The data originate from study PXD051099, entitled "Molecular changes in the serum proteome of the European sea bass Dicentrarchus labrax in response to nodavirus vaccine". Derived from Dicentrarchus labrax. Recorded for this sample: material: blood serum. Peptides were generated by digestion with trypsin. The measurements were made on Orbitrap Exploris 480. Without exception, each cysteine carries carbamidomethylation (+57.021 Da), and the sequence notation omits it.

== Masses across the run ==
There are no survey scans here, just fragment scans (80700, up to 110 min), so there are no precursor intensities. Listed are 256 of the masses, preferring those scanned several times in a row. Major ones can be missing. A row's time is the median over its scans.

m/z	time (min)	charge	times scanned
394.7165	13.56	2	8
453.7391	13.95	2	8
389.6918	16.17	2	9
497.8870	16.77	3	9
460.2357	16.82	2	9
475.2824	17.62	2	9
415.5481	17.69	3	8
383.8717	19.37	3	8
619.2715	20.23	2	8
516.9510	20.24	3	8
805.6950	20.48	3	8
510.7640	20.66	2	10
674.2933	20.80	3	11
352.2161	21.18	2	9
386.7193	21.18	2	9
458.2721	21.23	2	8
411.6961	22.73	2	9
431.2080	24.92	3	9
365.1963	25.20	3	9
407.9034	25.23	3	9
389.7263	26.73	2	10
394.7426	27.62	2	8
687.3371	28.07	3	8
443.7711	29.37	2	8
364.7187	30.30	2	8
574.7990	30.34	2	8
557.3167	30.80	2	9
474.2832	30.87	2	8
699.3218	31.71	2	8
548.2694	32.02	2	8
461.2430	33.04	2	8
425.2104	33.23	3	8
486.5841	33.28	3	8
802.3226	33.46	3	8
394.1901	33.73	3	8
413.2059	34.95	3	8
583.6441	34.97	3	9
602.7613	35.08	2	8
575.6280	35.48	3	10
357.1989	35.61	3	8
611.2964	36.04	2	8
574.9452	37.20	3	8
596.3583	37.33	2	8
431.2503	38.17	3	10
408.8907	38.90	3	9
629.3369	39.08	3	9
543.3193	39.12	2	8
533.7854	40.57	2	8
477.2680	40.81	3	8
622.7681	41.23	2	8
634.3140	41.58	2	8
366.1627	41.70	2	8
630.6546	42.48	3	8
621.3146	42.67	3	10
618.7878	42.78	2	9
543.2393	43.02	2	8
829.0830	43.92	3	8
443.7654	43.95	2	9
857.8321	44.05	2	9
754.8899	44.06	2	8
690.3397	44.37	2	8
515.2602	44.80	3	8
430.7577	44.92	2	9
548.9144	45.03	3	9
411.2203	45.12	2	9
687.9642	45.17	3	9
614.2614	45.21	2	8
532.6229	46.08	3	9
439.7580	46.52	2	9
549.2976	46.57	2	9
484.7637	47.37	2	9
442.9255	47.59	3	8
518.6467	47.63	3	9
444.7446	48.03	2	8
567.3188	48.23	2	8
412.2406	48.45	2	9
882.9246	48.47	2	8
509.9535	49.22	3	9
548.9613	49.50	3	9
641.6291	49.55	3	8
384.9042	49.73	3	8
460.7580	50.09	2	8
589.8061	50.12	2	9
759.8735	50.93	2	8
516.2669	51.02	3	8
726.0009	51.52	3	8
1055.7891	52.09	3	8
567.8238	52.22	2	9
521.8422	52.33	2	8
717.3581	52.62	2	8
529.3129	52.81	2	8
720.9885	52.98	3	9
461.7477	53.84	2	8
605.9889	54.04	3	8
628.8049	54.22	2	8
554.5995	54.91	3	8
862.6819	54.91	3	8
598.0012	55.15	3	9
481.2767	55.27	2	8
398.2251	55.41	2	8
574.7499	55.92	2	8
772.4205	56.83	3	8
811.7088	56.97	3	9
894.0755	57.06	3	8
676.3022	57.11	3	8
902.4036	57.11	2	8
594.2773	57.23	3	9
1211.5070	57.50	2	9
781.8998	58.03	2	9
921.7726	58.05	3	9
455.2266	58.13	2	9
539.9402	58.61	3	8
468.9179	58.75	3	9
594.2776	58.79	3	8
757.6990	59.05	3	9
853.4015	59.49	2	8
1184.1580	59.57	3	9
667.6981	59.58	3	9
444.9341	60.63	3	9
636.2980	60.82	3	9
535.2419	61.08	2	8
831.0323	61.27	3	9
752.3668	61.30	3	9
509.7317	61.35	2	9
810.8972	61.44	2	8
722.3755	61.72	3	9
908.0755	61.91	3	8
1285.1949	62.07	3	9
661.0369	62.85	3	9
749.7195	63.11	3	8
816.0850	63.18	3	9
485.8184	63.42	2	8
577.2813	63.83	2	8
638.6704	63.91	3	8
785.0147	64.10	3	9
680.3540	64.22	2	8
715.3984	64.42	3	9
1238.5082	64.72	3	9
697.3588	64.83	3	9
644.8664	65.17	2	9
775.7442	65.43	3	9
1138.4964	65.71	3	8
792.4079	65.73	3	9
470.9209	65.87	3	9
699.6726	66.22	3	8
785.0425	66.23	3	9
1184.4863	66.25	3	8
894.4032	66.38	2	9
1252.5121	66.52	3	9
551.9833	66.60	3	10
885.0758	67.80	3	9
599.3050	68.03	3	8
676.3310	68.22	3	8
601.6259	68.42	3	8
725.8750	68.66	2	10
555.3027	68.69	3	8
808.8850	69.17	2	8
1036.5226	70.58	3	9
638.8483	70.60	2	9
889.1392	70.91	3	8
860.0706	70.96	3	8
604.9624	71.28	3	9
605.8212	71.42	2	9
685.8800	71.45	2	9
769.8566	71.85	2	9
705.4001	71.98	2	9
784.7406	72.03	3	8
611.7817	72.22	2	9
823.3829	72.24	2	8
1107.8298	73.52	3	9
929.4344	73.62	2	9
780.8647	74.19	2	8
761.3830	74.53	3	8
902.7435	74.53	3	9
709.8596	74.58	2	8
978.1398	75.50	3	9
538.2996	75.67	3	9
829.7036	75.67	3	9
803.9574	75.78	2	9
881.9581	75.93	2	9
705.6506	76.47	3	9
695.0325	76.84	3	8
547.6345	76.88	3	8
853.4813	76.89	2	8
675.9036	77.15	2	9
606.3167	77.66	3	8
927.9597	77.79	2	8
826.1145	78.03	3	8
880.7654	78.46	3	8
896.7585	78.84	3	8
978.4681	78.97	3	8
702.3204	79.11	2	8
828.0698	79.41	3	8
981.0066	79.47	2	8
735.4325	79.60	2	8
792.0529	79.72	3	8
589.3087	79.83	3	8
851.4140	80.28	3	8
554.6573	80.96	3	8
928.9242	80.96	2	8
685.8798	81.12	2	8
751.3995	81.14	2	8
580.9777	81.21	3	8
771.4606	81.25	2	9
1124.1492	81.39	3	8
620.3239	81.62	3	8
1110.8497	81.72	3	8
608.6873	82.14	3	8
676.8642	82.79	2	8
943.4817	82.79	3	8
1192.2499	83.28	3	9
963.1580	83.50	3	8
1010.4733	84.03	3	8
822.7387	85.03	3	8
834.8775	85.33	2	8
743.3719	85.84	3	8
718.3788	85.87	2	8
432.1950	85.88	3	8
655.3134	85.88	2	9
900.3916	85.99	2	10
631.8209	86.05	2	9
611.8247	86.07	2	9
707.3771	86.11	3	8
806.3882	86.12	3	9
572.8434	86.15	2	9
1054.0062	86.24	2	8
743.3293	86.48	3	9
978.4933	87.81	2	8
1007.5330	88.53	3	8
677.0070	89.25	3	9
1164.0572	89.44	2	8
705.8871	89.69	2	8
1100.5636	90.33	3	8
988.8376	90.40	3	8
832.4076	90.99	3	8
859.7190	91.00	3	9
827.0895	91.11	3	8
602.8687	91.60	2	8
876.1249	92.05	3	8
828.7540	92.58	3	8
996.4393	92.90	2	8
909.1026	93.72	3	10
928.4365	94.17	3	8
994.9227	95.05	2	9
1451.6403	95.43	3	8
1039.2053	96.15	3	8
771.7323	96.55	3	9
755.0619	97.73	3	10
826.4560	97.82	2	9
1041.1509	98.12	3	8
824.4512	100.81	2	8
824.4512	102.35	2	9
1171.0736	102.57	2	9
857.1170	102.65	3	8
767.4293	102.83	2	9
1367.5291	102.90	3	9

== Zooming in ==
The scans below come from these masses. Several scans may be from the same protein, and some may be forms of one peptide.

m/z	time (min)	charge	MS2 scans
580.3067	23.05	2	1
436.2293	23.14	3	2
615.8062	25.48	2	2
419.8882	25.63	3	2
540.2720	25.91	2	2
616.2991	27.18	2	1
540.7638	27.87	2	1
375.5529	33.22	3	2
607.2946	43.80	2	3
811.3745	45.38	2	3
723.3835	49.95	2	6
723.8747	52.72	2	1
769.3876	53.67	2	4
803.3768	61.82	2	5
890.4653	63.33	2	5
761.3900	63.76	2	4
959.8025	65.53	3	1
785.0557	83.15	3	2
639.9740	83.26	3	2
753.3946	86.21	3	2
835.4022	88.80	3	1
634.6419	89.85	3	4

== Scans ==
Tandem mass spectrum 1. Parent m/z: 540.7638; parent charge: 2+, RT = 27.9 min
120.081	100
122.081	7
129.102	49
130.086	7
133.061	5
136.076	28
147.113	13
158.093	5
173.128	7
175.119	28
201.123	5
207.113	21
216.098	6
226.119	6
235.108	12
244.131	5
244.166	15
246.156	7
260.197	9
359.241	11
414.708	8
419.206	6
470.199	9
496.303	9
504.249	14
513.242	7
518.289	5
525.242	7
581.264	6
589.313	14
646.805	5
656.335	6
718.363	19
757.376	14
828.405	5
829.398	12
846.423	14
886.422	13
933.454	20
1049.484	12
Peak annotations: Imm-F (120.081); y1-H2O (129.102); y1-NH3 (130.086); y1 (147.113); a2 (207.113); internal SQ (216.098); b2 (235.108); y2 (260.197); y7-H2O++ (414.708); y4 (518.289); y6 (718.363); y7-H2O (828.405); y7-NH3 (829.398); y7 (846.423); y8 (933.454)
Peptide call: FSQEAEQ[Deamidated]LK
ID confidence: 95%
Alternative assignments: none in contention

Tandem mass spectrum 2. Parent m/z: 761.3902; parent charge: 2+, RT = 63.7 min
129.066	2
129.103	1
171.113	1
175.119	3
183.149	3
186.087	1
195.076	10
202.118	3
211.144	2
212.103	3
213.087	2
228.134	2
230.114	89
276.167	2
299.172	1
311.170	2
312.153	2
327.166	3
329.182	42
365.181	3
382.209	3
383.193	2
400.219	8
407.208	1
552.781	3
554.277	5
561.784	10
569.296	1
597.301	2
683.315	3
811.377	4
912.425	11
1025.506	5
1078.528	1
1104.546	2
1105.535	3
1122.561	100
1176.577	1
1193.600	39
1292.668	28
Peak annotations: internal VA (171.113); y1 (175.119); internal PL-CO (183.149); a2 (202.118); internal PL (211.144); b2-H2O (212.103); b2-NH3 (213.087); internal QV (228.134); b2 (230.114); y2 (276.167); internal QVA (299.172); b3-H2O (311.170); b3-NH3 (312.153); b3 (329.182); b4-H2O (382.209); b4-NH3 (383.193); b4 (400.219); y3 (407.208); y9-H2O++ (552.781); y4 (554.277); y9++ (561.784); internal PLTQE (569.296); y10++ (597.301); y5 (683.315); y6 (811.377); y7 (912.425); y8 (1025.506); y9-H2O (1104.546); y9-NH3 (1105.535); y9 (1122.561); y10-NH3 (1176.577); y10 (1193.600); y11 (1292.668)
Peptide call: TQVAPLTQEFMTR
ID confidence: 99%
Alternative assignments: none in contention

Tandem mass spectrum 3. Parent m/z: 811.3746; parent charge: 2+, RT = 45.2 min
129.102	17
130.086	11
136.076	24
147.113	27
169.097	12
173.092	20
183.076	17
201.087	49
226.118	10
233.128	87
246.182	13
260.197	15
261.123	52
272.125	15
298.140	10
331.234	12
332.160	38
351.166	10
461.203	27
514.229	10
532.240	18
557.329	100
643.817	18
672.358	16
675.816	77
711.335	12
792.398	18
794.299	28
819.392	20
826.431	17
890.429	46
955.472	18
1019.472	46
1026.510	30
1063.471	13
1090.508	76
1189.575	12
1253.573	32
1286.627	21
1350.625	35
Peak annotations: y1-H2O (129.102); y1-NH3 (130.086); Imm-Y (136.076); y1 (147.113); internal AP (169.097); a2 (173.092); b2-H2O (183.076); b2 (201.087); internal PY-CO (233.128); y2 (260.197); internal PY (261.123); b3 (272.125); internal PEA (298.140); y3 (331.234); internal APY (332.160); b4-H2O (351.166); internal PYAE (461.203); b5-H2O (514.229); b5 (532.240); y5 (557.329); y12-CH4SO++ (643.817); y6 (672.358); y12++ (675.816); y13++ (711.335); y7 (819.392); y8-CH4SO (826.431); y8 (890.429); y9-CH4SO (955.472); y9 (1019.472); y10-CH4SO (1026.510); y10 (1090.508); y11-CH4SO (1189.575); y11 (1253.573); y12-CH4SO (1286.627); y12 (1350.625)
Peptide call: EAAPYAEAM[Oxidation]DPEALK
ID confidence: 99%
Alternative assignments: none in contention

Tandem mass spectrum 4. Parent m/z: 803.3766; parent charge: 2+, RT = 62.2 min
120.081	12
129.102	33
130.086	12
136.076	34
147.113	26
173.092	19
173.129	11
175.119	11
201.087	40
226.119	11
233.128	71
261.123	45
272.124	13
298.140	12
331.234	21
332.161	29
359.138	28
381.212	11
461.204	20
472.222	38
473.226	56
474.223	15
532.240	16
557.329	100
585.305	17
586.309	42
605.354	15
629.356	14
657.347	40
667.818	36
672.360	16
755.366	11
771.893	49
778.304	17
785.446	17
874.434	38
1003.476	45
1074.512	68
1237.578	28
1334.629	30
Compared with scan 3, the neutral mass is about 16.00 Da lighter. The peaks in common include that scan's b2, b3, b5, y1, y3, y5 and y6. Moved by the same mass: that scan's y8 to 874.434, y9 to 1003.476, y10 to 1074.512, y11 to 1237.578, y12 to 1334.629.
Peak annotations: y1-H2O (129.102); y1-NH3 (130.086); Imm-Y (136.076); y1 (147.113); a2 (173.092); b2 (201.087); internal PY-CO (233.128); internal PY (261.123); b3 (272.124); internal PEA (298.140); y3 (331.234); internal APY (332.161); internal PYAE (461.204); b5 (532.240); y5 (557.329); y12++ (667.818); y6 (672.360); y8 (874.434); y9 (1003.476); y10 (1074.512); y11 (1237.578); y12 (1334.629)
Peptide call: EAAPYAEAMDPEALK
ID confidence: 99%
Alternative assignments: none in contention

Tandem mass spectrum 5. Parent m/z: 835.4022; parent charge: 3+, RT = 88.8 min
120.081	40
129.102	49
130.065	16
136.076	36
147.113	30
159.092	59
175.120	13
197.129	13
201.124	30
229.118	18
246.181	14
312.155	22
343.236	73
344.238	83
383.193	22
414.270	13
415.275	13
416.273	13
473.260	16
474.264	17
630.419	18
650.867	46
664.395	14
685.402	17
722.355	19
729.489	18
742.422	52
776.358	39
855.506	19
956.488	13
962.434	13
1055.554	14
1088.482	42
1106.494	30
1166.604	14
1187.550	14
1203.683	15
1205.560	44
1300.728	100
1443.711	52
Peak annotations: Imm-Y (136.076); y1 (175.120); a2 (201.124); b2 (229.118); b3-H2O (312.155); b4-H2O (383.193); y12++ (722.355); y12 (1443.711)
Peptide call: DLTAVSTNMQPYAEEMVAHLQR
ID confidence: 60%
Alternative assignments: none of these 40%
Probably mixed in: KPDGSYGAWGSVPSSNWVTALVVK (3+, m/z 835.76): y1 (147.113); y2 (246.181); y6 (630.419); y7 (729.489); b8 (776.358); b9 (962.434); b11 (1106.494); b12 (1205.560); y12 (1300.728)

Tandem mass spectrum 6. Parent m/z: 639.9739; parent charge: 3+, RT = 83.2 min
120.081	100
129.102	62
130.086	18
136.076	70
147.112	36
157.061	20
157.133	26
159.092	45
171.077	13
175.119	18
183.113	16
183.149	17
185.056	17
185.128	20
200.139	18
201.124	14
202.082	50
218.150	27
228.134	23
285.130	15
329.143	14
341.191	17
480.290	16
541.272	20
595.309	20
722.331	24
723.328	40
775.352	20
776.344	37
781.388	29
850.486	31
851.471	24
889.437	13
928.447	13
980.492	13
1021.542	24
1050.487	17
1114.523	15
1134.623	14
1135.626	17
Peak annotations: Imm-F (120.081); y1-H2O (129.102); y1-NH3 (130.086); Imm-Y (136.076); y1 (147.112); Imm-W (159.092); b2-NH3 (185.056); y2-H2O (200.139); y2-NH3 (201.124); b2 (202.082); y2 (218.150); internal NL (228.134); y5 (595.309); y6 (781.388); y7 (928.447); y9 (1114.523)
Peptide call: SNLDM[Oxidation]VKDAFWDYVAK
ID confidence: 99%
Alternative assignments: none in contention

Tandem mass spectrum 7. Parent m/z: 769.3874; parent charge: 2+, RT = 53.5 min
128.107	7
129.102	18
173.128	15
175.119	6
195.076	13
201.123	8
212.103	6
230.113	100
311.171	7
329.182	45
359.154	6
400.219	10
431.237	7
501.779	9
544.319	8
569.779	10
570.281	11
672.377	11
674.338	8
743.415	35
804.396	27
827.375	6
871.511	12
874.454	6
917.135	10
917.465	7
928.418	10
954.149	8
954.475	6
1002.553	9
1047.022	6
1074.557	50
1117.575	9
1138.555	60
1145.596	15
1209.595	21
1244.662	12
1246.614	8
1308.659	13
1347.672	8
Relative to scan 2, the neutral mass is about 15.99 Da heavier. Recurring here: that scan's b2, b3, b4 and y1. Moved by the same mass, divided by the ion's charge: scan 2's y6 to 827.375, y7 to 928.418, y9 to 1138.555, y9++ to 569.779, y10 to 1209.595.
Peak annotations: y1 (175.119); b2-H2O (212.103); b2 (230.113); b3-H2O (311.171); b3 (329.182); internal TQE (359.154); b4 (400.219); y9++ (569.779); y9++ isotope (570.281); y6 (827.375); y7 (928.418); y9-CH4SO (1074.557); y9 (1138.555); y10-CH4SO (1145.596); y10 (1209.595); y11-CH4SO (1244.662); y11 (1308.659)
Peptide call: TQVAPLTQEFM[Oxidation]TR
ID confidence: 99%
Alternative assignments: none in contention

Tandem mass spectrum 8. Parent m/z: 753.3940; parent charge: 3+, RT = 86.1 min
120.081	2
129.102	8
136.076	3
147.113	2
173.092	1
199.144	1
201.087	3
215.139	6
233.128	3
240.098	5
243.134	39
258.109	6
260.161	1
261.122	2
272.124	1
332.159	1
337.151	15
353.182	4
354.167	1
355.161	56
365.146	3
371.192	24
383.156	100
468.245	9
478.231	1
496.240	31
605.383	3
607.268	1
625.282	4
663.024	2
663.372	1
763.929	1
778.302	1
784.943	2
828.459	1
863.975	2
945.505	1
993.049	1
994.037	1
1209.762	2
Against scan 4, this peptide measures about 652.42 Da heavier. Shared peaks include scan 4's b2, b3 and y1. Moved by the same mass, divided by the ion's charge: that scan's y5 to 1209.762 (y11 here), y12++ to 994.037 (y18++ here).
Peak annotations: y1-H2O (129.102); Imm-Y (136.076); y1 (147.113); a2 (173.092); b2 (201.087); b3 (272.124); y11++ (605.383); y18+++ (663.024); y14++ (763.929); y15++ (828.459); y16++ (863.975); y17++ (945.505); y18++ (994.037); y11 (1209.762)
Peptide call: EAAPYAEAMDPEALKAVLLQK
ID confidence: 90%
Alternative assignments: none in contention

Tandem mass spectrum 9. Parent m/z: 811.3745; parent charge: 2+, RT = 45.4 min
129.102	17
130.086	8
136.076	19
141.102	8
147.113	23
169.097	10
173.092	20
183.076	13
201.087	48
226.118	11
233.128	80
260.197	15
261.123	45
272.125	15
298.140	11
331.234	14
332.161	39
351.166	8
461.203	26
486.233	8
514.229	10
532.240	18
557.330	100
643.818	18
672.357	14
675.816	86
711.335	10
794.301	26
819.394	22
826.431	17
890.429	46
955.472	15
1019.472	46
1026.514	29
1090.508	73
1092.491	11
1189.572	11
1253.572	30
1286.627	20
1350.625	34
Same precursor as scan 3 and at about the same time. Recurring here: that scan's y7, y8, y9, y10, y11, y12, y12++ and y13++.
Peak annotations: y1-H2O (129.102); y1-NH3 (130.086); Imm-Y (136.076); internal AP-CO (141.102); y1 (147.113); internal AP (169.097); a2 (173.092); b2-H2O (183.076); b2 (201.087); internal PY-CO (233.128); y2 (260.197); internal PY (261.123); b3 (272.125); internal PEA (298.140); y3 (331.234); internal APY (332.161); b4-H2O (351.166); internal PYAE (461.203); b5-H2O (514.229); b5 (532.240); y5 (557.330); y12-CH4SO++ (643.818); y6 (672.357); y12++ (675.816); y13++ (711.335); y7 (819.394); y8-CH4SO (826.431); y8 (890.429); y9-CH4SO (955.472); y9 (1019.472); y10-CH4SO (1026.514); y10 (1090.508); y11-CH4SO (1189.572); y11 (1253.572); y12-CH4SO (1286.627); y12 (1350.625)
Peptide call: EAAPYAEAM[Oxidation]DPEALK
ID confidence: 99%
Alternative assignments: none in contention

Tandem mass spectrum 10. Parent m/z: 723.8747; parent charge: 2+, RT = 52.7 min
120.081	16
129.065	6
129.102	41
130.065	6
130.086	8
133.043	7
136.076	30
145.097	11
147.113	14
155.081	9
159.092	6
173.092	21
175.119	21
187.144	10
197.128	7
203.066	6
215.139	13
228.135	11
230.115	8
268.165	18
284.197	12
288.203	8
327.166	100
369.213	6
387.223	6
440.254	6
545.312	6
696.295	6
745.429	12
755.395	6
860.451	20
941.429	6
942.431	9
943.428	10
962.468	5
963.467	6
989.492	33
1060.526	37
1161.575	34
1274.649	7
Peak annotations: a2 (145.097); b2-H2O (155.081); b2 (173.092); y1 (175.119); internal TL-CO (187.144); internal TL-H2O (197.128); internal DS (203.066); internal TL (215.139); b3-H2O (268.165); y2 (288.203); b4-H2O (369.213); b4 (387.223); b5-H2O (440.254); y7 (860.451); y8 (989.492); y9 (1060.526); y10 (1161.575); y11 (1274.649)
Peptide call: ATLTAEDSLQQ[Deamidated]IR
ID confidence: 55%
Alternative assignments: ATLTAEDSLQ[Deamidated]QIR 40%
Positional isomers that this scan does not fully resolve.

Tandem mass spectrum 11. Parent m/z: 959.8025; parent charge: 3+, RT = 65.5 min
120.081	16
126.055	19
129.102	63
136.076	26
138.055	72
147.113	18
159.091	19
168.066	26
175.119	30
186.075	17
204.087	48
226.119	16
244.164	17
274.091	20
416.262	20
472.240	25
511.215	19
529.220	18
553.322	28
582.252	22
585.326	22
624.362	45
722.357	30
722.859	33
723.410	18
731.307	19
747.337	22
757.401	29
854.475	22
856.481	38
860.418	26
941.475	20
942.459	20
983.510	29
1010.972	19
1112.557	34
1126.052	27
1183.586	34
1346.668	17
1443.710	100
Peak annotations: Imm-Y (136.076); y1 (175.119); internal QP (226.119); y3 (416.262); b4 (472.240); y4 (553.322); b5 (585.326); y5 (624.362); y12++ (722.357); y12++ isotope (722.859); b7 (757.401); y7 (854.475); b8 (856.481); y8 (983.510); y17++ (1010.972); y9 (1112.557); y10 (1183.586); y11 (1346.668); y12 (1443.710)
Peptide call: LDKDLTAVSTNM[Oxidation]QPYAEEMVAHLQR with an M+1 precursor
ID confidence: 99%
Alternative assignments: none in contention

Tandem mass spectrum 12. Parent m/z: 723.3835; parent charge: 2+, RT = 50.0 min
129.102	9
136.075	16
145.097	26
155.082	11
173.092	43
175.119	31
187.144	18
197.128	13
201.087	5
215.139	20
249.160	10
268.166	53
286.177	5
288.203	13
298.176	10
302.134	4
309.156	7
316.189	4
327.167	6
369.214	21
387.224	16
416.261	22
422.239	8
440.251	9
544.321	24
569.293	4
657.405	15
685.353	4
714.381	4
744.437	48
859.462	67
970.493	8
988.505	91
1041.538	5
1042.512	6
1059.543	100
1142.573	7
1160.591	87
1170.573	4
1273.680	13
Peak annotations: a2 (145.097); b2-H2O (155.082); b2 (173.092); y1 (175.119); internal TL-CO (187.144); internal TL-H2O (197.128); internal AE (201.087); internal TL (215.139); b3-H2O (268.166); b3 (286.177); y2 (288.203); internal TLT-H2O (298.176); internal TAE (302.134); internal TLT (316.189); b4-H2O (369.214); b4 (387.224); y3 (416.261); b5-H2O (440.251); y4 (544.321); b6-H2O (569.293); y5 (657.405); precursor-H2O++ (714.381); y6 (744.437); y7 (859.462); y8-H2O (970.493); y8 (988.505); y9-H2O (1041.538); y9-NH3 (1042.512); y9 (1059.543); y10-H2O (1142.573); y10 (1160.591); y11 (1273.680)
Peptide call: ATLTAEDSLQQIR
ID confidence: 99%
Alternative assignments: none in contention

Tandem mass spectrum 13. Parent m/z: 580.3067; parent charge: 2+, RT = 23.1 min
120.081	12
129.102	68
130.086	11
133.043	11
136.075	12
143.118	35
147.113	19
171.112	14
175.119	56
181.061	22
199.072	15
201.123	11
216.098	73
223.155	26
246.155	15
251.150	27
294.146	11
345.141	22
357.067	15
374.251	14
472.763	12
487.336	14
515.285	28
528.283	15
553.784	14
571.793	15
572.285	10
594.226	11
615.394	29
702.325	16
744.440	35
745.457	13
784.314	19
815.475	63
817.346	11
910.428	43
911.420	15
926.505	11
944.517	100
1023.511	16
Peak annotations: y1 (175.119); b2-NH3 (199.072); b2 (216.098); y2 (246.155); b3 (345.141); y3 (374.251); y8++ (472.763); y4 (487.336); y9-NH3++ (528.283); precursor-NH3++ (571.793); y5 (615.394); y6 (744.440); y7 (815.475); y8-H2O (926.505); y8 (944.517)
Peptide call: SQEAEQLKAR
ID confidence: 99%
Alternative assignments: none in contention

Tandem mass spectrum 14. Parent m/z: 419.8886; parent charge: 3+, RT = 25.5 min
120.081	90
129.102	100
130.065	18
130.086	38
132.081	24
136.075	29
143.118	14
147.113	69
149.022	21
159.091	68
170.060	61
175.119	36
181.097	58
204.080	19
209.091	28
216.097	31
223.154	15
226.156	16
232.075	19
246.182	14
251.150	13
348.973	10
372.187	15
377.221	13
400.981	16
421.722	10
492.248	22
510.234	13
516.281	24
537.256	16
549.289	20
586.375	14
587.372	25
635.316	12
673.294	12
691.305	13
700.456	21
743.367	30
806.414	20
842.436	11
Peak annotations: y1-H2O (129.102); y1-NH3 (130.086); y1 (147.113); b2-H2O (209.091); y2 (246.182); y3 (377.221); y4 (492.248); y9++ (516.281); b6-H2O (635.316); y7 (806.414)
Peptide call: EPPKSNLDMVK
ID confidence: 99%
Alternative assignments: none in contention

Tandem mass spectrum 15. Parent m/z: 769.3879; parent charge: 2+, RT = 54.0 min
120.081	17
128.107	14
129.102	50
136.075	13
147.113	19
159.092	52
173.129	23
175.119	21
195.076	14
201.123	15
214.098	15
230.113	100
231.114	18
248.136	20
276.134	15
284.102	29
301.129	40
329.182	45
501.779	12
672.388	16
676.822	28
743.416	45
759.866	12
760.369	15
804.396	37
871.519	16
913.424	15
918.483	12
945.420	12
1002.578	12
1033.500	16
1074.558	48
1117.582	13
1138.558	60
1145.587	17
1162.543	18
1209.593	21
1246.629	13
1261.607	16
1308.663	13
Same precursor as scan 7 and at about the same time. Shared peaks include that scan's b2, b3, y1, y9, y10 and y11.
Peak annotations: Imm-F (120.081); y1 (175.119); b2 (230.113); b3 (329.182); y9-CH4SO (1074.558); y9 (1138.558); y10 (1209.593); y11 (1308.663)
Peptide call: TQVAPLTQEFM[Oxidation]TR
ID confidence: 90%
Alternative assignments: none in contention

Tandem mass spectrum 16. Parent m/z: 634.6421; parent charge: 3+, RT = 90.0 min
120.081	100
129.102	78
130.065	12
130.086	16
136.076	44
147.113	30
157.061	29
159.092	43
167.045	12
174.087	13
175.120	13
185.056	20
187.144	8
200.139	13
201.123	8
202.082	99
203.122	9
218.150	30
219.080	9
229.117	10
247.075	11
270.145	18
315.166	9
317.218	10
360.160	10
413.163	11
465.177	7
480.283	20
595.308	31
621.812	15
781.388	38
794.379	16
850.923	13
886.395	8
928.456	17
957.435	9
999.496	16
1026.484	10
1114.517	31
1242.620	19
Compared with scan 6, the neutral mass is about 16.00 Da lighter. The peaks in common include scan 6's b2, y1, y2, y5, y6, y7 and y9.
Peak annotations: Imm-F (120.081); y1-H2O (129.102); y1-NH3 (130.086); Imm-Y (136.076); y1 (147.113); Imm-W (159.092); a2 (174.087); b2-NH3 (185.056); y2-H2O (200.139); y2-NH3 (201.123); b2 (202.082); y2 (218.150); internal DM-CO (219.080); internal LD (229.117); internal DM (247.075); b3 (315.166); y3 (317.218); internal LDM (360.160); b4-NH3 (413.163); internal WDY (465.177); y4 (480.283); y5 (595.308); y10++ (621.812); y6 (781.388); y13++ (794.379); y14++ (850.923); b8-NH3 (886.395); y7 (928.456); b9-NH3 (957.435); y8 (999.496); y9 (1114.517); y10 (1242.620)
Peptide call: SNLDMVKDAFWDYVAK
ID confidence: 99%
Alternative assignments: none in contention

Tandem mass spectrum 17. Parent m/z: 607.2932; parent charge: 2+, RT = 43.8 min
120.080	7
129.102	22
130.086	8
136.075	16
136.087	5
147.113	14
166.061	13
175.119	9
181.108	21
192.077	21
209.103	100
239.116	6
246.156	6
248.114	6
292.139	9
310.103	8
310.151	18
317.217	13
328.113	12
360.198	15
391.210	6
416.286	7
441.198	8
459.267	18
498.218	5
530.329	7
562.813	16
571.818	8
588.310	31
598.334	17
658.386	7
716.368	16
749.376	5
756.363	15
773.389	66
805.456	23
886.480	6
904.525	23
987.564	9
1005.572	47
Peak annotations: y1 (175.119); y2 (246.156); b3-H2O (310.103); b3 (328.113); y3 (360.198); b4 (441.198); y4 (459.267); b5 (498.218); y5 (588.310); y6 (716.368); y7-NH3 (756.363); y7 (773.389); y8 (886.480)
Peptide call: [Gln->pyro-Glu]-QSELGQEVNAR
ID confidence: 99%
Alternative assignments: none in contention

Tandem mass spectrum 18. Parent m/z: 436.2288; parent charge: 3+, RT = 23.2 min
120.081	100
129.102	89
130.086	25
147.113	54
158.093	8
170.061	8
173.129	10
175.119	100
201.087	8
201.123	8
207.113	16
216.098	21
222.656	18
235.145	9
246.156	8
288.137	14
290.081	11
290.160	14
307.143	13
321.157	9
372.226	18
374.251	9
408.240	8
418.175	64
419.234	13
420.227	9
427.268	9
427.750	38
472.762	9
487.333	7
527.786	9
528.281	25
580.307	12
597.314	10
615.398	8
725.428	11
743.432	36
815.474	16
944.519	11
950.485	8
Against scan 13, this peptide measures about 147.07 Da heavier. Shared peaks include scan 13's y1, y2, y3, y4, y5, y7, y8 and y8++.
Peak annotations: Imm-F (120.081); y1-NH3 (158.093); y1 (175.119); a2 (207.113); y2 (246.156); y3 (374.251); y7++ (408.240); y8++ (472.762); y4 (487.333); y9-H2O++ (527.786); y9-NH3++ (528.281); y10++ (580.307); y5 (615.398); y7 (815.474); y8 (944.519)
Peptide call: FSQEAEQLKAR
ID confidence: 99%
Alternative assignments: none in contention

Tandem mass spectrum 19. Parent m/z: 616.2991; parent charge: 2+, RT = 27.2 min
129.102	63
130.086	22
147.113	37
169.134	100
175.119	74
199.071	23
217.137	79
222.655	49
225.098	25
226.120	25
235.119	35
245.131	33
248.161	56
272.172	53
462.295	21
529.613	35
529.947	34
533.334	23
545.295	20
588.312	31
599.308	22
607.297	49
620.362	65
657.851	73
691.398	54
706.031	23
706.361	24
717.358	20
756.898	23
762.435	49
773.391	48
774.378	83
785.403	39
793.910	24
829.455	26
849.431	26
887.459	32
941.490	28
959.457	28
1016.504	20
Peak annotations: y1 (175.119); b2-NH3 (199.071); y5 (588.312); precursor-H2O++ (607.297); y6 (717.358); y7 (774.378); y8 (887.459); y9 (1016.504)
Peptide call: QSELGQ[Deamidated]EVNAR
ID confidence: 98%
Alternative assignments: none in contention

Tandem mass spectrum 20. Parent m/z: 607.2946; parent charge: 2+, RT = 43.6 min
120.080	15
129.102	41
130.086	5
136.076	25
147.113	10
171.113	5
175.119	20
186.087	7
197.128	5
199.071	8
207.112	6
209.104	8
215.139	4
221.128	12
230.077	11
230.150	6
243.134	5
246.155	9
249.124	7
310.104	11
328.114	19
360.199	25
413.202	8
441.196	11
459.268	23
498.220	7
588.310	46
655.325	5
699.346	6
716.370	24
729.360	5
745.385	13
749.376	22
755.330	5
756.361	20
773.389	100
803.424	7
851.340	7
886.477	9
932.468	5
Same precursor as scan 17 and at about the same time. Shared peaks include scan 17's y1, y2, y3, y4, y5, y6, y7 and y8.
Peak annotations: internal LG (171.113); y1 (175.119); internal GQ (186.087); b2 (199.071); internal EL-CO (215.139); internal EL (243.134); y2 (246.155); b3-H2O (310.104); b3 (328.114); y3 (360.199); a4 (413.202); b4 (441.196); y4 (459.268); b5 (498.220); y5 (588.310); y6-NH3 (699.346); y6 (716.370); y7-NH3 (756.361); y7 (773.389); y8 (886.477)
Peptide call: [Gln->pyro-Glu]-QSELGQEVNAR
ID confidence: 99%
Alternative assignments: none in contention

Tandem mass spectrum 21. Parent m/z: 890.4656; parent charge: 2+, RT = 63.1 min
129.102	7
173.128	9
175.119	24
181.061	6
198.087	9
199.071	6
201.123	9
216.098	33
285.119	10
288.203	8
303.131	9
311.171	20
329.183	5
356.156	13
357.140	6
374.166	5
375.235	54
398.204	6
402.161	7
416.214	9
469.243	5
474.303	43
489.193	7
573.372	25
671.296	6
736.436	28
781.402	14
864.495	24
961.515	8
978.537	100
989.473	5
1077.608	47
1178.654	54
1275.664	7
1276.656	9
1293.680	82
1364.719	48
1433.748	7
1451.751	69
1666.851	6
Peak annotations: a2 (173.128); y1 (175.119); internal SQ-H2O (198.087); b2 (201.123); internal SQ (216.098); internal SQS-H2O (285.119); y2 (288.203); internal SQS (303.131); b3-H2O (311.171); b3 (329.183); internal SQSA (374.166); y3 (375.235); b4-H2O (398.204); internal QSAD (402.161); b4 (416.214); b5-H2O (469.243); y4 (474.303); y5 (573.372); y6 (736.436); y14-H2O++ (781.402); y7 (864.495); y8-NH3 (961.515); y8 (978.537); y9 (1077.608); y10 (1178.654); y11-H2O (1275.664); y11-NH3 (1276.656); y11 (1293.680); y12 (1364.719); y13-H2O (1433.748); y13 (1451.751); y15 (1666.851)
Peptide call: ISQSADTVNQYVVSLR
ID confidence: 99%
Alternative assignments: none in contention

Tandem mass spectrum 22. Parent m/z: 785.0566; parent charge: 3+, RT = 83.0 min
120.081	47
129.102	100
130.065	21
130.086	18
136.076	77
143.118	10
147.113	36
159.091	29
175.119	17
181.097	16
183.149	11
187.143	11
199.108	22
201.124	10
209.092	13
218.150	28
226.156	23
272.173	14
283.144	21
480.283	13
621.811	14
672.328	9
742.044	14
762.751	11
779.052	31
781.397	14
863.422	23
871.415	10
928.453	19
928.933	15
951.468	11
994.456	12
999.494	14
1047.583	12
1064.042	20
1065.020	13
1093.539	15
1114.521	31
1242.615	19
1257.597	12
Compared with scan 16, the neutral mass is about 451.24 Da heavier. Recurring here: that scan's y2, y4, y6, y7, y8, y9, y10 and y10++.
Peak annotations: Imm-F (120.081); y1-H2O (129.102); y1-NH3 (130.086); Imm-Y (136.076); y1 (147.113); Imm-W (159.091); a2 (199.108); y2-NH3 (201.124); b2-H2O (209.092); y2 (218.150); internal PK (226.156); y4 (480.283); y10++ (621.811); y19+++ (742.044); precursor-H2O+++ (779.052); y6 (781.397); b8-H2O (863.422); b15-NH3++ (871.415); y7 (928.453); b16-NH3++ (928.933); y16++ (951.468); b9-H2O (994.456); y8 (999.494); y18++ (1064.042); b10-H2O (1093.539); y9 (1114.521); y10 (1242.615)
Peptide call: EPPKSNLDMVKDAFWDYVAK
ID confidence: 99%
Alternative assignments: none in contention

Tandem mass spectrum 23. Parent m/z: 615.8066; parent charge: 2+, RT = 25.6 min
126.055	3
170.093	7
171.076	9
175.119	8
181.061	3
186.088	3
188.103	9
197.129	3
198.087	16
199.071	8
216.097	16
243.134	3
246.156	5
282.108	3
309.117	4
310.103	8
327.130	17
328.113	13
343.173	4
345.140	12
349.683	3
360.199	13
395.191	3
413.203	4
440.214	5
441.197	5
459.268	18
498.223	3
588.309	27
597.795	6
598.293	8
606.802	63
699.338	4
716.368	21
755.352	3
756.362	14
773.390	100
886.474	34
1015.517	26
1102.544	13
Compared with scan 19, the neutral mass is about 0.98 Da lighter. Recurring here: that scan's y1 and y5. Moved by the same mass: that scan's y6 to 716.368, y7 to 773.390, y8 to 886.474, y9 to 1015.517.
Peak annotations: y1 (175.119); internal GQ (186.088); a2 (188.103); b2-H2O (198.087); b2-NH3 (199.071); b2 (216.097); internal EL (243.134); y2 (246.156); b3-H2O (327.130); b3-NH3 (328.113); y3-NH3 (343.173); b3 (345.140); y6-H2O++ (349.683); y3 (360.199); b4-H2O (440.214); b4-NH3 (441.197); y4 (459.268); b5-NH3 (498.223); y5 (588.309); precursor-H2O++ (606.802); y6-NH3 (699.338); y6 (716.368); y7-NH3 (756.362); y7 (773.390); y8 (886.474); y9 (1015.517); y10 (1102.544)
Peptide call: QSELGQEVNAR
ID confidence: 99%
Alternative assignments: none in contention

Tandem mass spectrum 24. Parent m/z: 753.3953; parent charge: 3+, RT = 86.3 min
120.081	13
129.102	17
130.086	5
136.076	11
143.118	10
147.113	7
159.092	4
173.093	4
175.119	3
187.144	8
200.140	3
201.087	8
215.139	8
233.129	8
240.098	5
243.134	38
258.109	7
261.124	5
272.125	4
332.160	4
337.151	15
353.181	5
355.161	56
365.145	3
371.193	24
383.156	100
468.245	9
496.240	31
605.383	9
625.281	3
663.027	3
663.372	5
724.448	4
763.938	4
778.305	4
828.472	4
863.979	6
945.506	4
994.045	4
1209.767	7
Same precursor as scan 8 and at about the same time. The peaks in common include that scan's y1, y11, y11++, y14++, y16++, y17++, y18++ and y18+++.
Peak annotations: y1-H2O (129.102); y1-NH3 (130.086); Imm-Y (136.076); y1 (147.113); a2 (173.093); b2 (201.087); b3 (272.125); y11++ (605.383); y18+++ (663.027); y14++ (763.938); y16++ (863.979); y17++ (945.506); y18++ (994.045); y11 (1209.767)
Peptide call: EAAPYAEAMDPEALKAVLLQK
ID confidence: 90%
Alternative assignments: none in contention

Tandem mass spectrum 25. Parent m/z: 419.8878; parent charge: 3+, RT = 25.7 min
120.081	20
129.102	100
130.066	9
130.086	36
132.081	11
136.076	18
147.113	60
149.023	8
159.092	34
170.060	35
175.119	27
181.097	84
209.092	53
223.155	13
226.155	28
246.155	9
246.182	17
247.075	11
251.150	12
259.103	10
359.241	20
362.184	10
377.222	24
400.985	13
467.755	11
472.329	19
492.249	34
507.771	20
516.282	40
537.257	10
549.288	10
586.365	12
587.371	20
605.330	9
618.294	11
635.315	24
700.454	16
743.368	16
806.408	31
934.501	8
Same precursor as scan 14 and at about the same time. Shared peaks include scan 14's y1, y2, y3, y4, y7 and y9++.
Peak annotations: y1-H2O (129.102); y1-NH3 (130.086); y1 (147.113); b2-H2O (209.092); y2 (246.182); y3 (377.222); y8++ (467.755); y4 (492.249); y9-NH3++ (507.771); y9++ (516.282); y5 (605.330); b6-H2O (635.315); y7 (806.408); y8 (934.501)
Peptide call: EPPKSNLDMVK
ID confidence: 99%
Alternative assignments: none in contention

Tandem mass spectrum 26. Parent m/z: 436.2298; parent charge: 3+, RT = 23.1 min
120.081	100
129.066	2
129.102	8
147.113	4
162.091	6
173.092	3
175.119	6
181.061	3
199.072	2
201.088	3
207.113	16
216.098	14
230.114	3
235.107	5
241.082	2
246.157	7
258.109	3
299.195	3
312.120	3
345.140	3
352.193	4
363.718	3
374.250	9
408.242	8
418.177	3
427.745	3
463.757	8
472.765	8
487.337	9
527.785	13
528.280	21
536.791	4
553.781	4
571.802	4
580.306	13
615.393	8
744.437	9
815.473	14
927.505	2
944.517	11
The same precursor as scan 18 and at about the same time. The peaks in common include that scan's y3, y4, y5, y7, y7++, y8, y8++ and y10++.
Peak annotations: Imm-F (120.081); internal EA-CO (173.092); y1 (175.119); internal EA (201.088); a2 (207.113); internal SQ (216.098); internal QE-CO (230.114); b2 (235.107); y2 (246.157); internal QE (258.109); internal SQE (345.140); y6-H2O++ (363.718); y3 (374.250); y7++ (408.242); y8-H2O++ (463.757); y8++ (472.765); y4 (487.337); y9-H2O++ (527.785); y9-NH3++ (528.280); y9++ (536.791); y10++ (580.306); y5 (615.393); y6 (744.437); y7 (815.473); y8 (944.517)
Peptide call: FSQEAEQLKAR
ID confidence: 99%
Alternative assignments: none in contention

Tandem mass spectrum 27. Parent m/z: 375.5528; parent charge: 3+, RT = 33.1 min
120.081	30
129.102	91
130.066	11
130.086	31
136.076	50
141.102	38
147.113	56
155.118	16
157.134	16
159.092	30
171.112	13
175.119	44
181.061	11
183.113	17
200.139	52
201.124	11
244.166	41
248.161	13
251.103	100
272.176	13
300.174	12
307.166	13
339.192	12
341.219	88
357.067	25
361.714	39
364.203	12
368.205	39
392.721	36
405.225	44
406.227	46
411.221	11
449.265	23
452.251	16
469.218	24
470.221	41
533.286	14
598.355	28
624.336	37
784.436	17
Peak annotations: y1-H2O (129.102); y1-NH3 (130.086); y1 (147.113); Imm-W (159.092); y3++ (171.112); a2 (200.139); y2 (244.166); b3 (341.219); b6++ (392.721); y7++ (449.265); y4-H2O (452.251); y5 (598.355); b6 (784.436)
Peptide call: NILWKEPPK
ID confidence: 99%
Alternative assignments: none in contention

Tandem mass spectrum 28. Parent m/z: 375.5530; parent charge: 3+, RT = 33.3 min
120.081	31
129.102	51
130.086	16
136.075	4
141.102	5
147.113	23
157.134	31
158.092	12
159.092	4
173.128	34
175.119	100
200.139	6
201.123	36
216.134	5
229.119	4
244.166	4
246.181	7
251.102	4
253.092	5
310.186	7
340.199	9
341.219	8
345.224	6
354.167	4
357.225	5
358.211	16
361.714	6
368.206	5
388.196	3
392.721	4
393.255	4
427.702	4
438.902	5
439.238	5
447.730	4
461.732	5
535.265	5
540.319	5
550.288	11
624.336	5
Peak annotations: y1-H2O (129.102); y1-NH3 (130.086); y1 (147.113); Imm-W (159.092); a2 (200.139); y2 (244.166); b3 (341.219); b6++ (392.721)
Peptide call: NILWKEPPK
ID confidence: 50%
Alternative assignments: none of these 50%

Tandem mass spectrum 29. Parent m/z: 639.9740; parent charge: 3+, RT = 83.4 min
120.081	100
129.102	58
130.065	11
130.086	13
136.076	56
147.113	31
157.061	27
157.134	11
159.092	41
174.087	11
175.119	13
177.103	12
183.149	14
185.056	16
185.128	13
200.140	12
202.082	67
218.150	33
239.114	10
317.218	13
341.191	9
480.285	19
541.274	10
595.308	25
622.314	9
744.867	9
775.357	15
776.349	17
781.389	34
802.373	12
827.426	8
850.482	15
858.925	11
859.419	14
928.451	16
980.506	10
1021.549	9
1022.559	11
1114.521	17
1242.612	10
The same precursor as scan 6 and at about the same time. Recurring here: that scan's b2, y1, y2, y5, y6, y7 and y9.
Peak annotations: Imm-F (120.081); y1-H2O (129.102); y1-NH3 (130.086); Imm-Y (136.076); y1 (147.113); Imm-W (159.092); a2 (174.087); b2-NH3 (185.056); y2-H2O (200.140); b2 (202.082); y2 (218.150); y3 (317.218); y4 (480.285); y5 (595.308); y12++ (744.867); y6 (781.389); y13++ (802.373); y14++ (858.925); y14++ isotope (859.419); y7 (928.451); y9 (1114.521); y10 (1242.612)
Peptide call: SNLDM[Oxidation]VKDAFWDYVAK
ID confidence: 99%
Alternative assignments: none in contention

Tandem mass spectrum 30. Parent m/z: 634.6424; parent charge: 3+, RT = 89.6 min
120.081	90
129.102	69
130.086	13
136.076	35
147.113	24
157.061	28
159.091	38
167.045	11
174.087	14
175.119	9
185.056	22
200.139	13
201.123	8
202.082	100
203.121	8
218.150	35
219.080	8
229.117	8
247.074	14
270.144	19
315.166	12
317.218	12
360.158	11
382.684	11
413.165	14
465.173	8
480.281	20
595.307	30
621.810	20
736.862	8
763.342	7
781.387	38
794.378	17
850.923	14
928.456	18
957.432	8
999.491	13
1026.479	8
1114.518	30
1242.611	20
Same precursor as scan 16 and at about the same time. The peaks in common include scan 16's y6, y7, y8, y9, y10, y10++, y13++ and y14++.
Peak annotations: Imm-F (120.081); y1-H2O (129.102); y1-NH3 (130.086); Imm-Y (136.076); y1 (147.113); Imm-W (159.091); a2 (174.087); b2-NH3 (185.056); y2-H2O (200.139); y2-NH3 (201.123); b2 (202.082); y2 (218.150); internal DM-CO (219.080); internal LD (229.117); internal DM (247.074); b3 (315.166); y3 (317.218); internal LDM (360.158); y6-NH3++ (382.684); b4-NH3 (413.165); internal WDY (465.173); y4 (480.281); y5 (595.307); y10++ (621.810); y12++ (736.862); y6 (781.387); y13++ (794.378); y14++ (850.923); y7 (928.456); b9-NH3 (957.432); y8 (999.491); y9 (1114.518); y10 (1242.611)
Peptide call: SNLDMVKDAFWDYVAK
ID confidence: 99%
Alternative assignments: none in contention

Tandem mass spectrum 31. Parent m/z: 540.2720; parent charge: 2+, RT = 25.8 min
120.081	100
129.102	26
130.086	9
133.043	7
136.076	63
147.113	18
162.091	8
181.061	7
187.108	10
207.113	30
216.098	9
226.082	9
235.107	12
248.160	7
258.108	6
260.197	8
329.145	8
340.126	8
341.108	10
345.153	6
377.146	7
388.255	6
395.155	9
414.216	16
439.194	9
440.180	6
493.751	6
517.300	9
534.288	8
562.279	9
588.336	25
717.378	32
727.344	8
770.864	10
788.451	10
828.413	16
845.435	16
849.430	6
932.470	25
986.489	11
Relative to scan 1, the neutral mass is about 0.98 Da lighter. Recurring here: that scan's b2, y1 and y2. Shifted by that mass: scan 1's y4 to 517.300, y6 to 717.378, y7 to 845.435, y8 to 932.470.
Peak annotations: Imm-F (120.081); y1-H2O (129.102); y1-NH3 (130.086); y1 (147.113); a2 (207.113); internal SQ (216.098); b2 (235.107); internal QE (258.108); y2 (260.197); internal QEA (329.145); b3-H2O (345.153); y3 (388.255); y7-H2O++ (414.216); y4 (517.300); y5 (588.336); y6 (717.378); y7-NH3 (828.413); y7 (845.435); y8 (932.470)
Peptide call: FSQEAEQLK
ID confidence: 99%
Alternative assignments: none in contention

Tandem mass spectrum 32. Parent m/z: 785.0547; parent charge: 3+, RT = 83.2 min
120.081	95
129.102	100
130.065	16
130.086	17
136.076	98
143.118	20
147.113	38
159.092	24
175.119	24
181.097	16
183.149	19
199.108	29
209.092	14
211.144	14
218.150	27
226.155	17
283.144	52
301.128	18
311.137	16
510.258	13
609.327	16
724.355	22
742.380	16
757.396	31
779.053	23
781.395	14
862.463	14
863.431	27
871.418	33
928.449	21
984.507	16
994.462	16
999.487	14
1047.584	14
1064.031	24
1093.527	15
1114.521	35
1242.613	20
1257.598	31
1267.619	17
The same precursor as scan 22 and at about the same time. Recurring here: scan 22's y1, y2, y7, y8, y9, y10 and y18++.
Peak annotations: Imm-F (120.081); y1-H2O (129.102); y1-NH3 (130.086); Imm-Y (136.076); y1 (147.113); Imm-W (159.092); a2 (199.108); b2-H2O (209.092); y2 (218.150); internal PK (226.155); precursor-H2O+++ (779.053); b8-H2O (863.431); b15-NH3++ (871.418); y7 (928.449); b9-H2O (994.462); y8 (999.487); y18++ (1064.031); b10-H2O (1093.527); y9 (1114.521); y10 (1242.613)
Peptide call: EPPKSNLDMVKDAFWDYVAK
ID confidence: 90%
Alternative assignments: none in contention

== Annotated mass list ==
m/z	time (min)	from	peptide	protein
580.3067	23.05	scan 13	SQEAEQLKAR	Apolipoprotein A-IV (A0A8P4G643)
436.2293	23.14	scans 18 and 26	FSQEAEQLKAR	Apolipoprotein A-IV (A0A8P4G643)
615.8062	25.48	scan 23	QSELGQEVNAR	Apolipoprotein A-IV (A0A8P4G643)
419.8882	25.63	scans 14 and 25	EPPKSNLDMVK	Apolipoprotein A-IV (A0A8P4G643)
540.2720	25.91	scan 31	FSQEAEQLK	Apolipoprotein A-IV (A0A8P4G643)
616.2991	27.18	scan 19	QSELGQ[Deamidated]EVNAR	Apolipoprotein A-IV (A0A8P4G643)
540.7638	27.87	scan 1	FSQEAEQ[Deamidated]LK	Apolipoprotein A-IV (A0A8P4G643)
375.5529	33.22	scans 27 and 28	NILWKEPPK	Apolipoprotein A-IV (A0A8P4G643)
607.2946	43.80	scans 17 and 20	[Gln->pyro-Glu]-QSELGQEVNAR	Apolipoprotein A-IV (A0A8P4G643)
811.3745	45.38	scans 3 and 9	EAAPYAEAM[Oxidation]DPEALK	Apolipoprotein A-IV (A0A8P4G643)
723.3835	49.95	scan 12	ATLTAEDSLQQIR	Apolipoprotein A-IV (A0A8P4G643)
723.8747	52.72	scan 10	ATLTAEDSLQQ[Deamidated]IR (site uncertain)	Apolipoprotein A-IV (A0A8P4G643)
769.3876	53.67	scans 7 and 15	TQVAPLTQEFM[Oxidation]TR	Apolipoprotein A-IV (A0A8P4G643)
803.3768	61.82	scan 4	EAAPYAEAMDPEALK	Apolipoprotein A-IV (A0A8P4G643)
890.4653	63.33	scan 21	ISQSADTVNQYVVSLR	Apolipoprotein A-IV (A0A8P4G643)
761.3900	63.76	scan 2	TQVAPLTQEFMTR	Apolipoprotein A-IV (A0A8P4G643)
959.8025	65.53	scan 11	LDKDLTAVSTNM[Oxidation]QPYAEEMVAHLQR with an M+1 precursor	Apolipoprotein A-IV (A0A8P4G643)
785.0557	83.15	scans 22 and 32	EPPKSNLDMVKDAFWDYVAK	Apolipoprotein A-IV (A0A8P4G643)
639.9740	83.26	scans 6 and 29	SNLDM[Oxidation]VKDAFWDYVAK	Apolipoprotein A-IV (A0A8P4G643)
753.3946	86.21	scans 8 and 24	EAAPYAEAMDPEALKAVLLQK	Apolipoprotein A-IV (A0A8P4G643)
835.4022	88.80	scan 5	DLTAVSTNMQPYAEEMVAHLQR (uncertain)	Apolipoprotein A-IV (A0A8P4G643), if the peptide is right
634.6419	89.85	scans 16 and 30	SNLDMVKDAFWDYVAK	Apolipoprotein A-IV (A0A8P4G643)

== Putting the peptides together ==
- Scans 1, 2, 3, 4, 6, 7, 8, 9, 10, 11, 12, 13, 14, 15, 16, 17, 18, 19, 20, 21, 22, 23, 24, 25, 26, 27, 29, 30, 31 and 32: 14 peptides of Apolipoprotein A-IV (A0A8P4G643). These scans cover residues 18-131 and 139-159 of its 237 residues. Scans 5 and 28 may belong here too.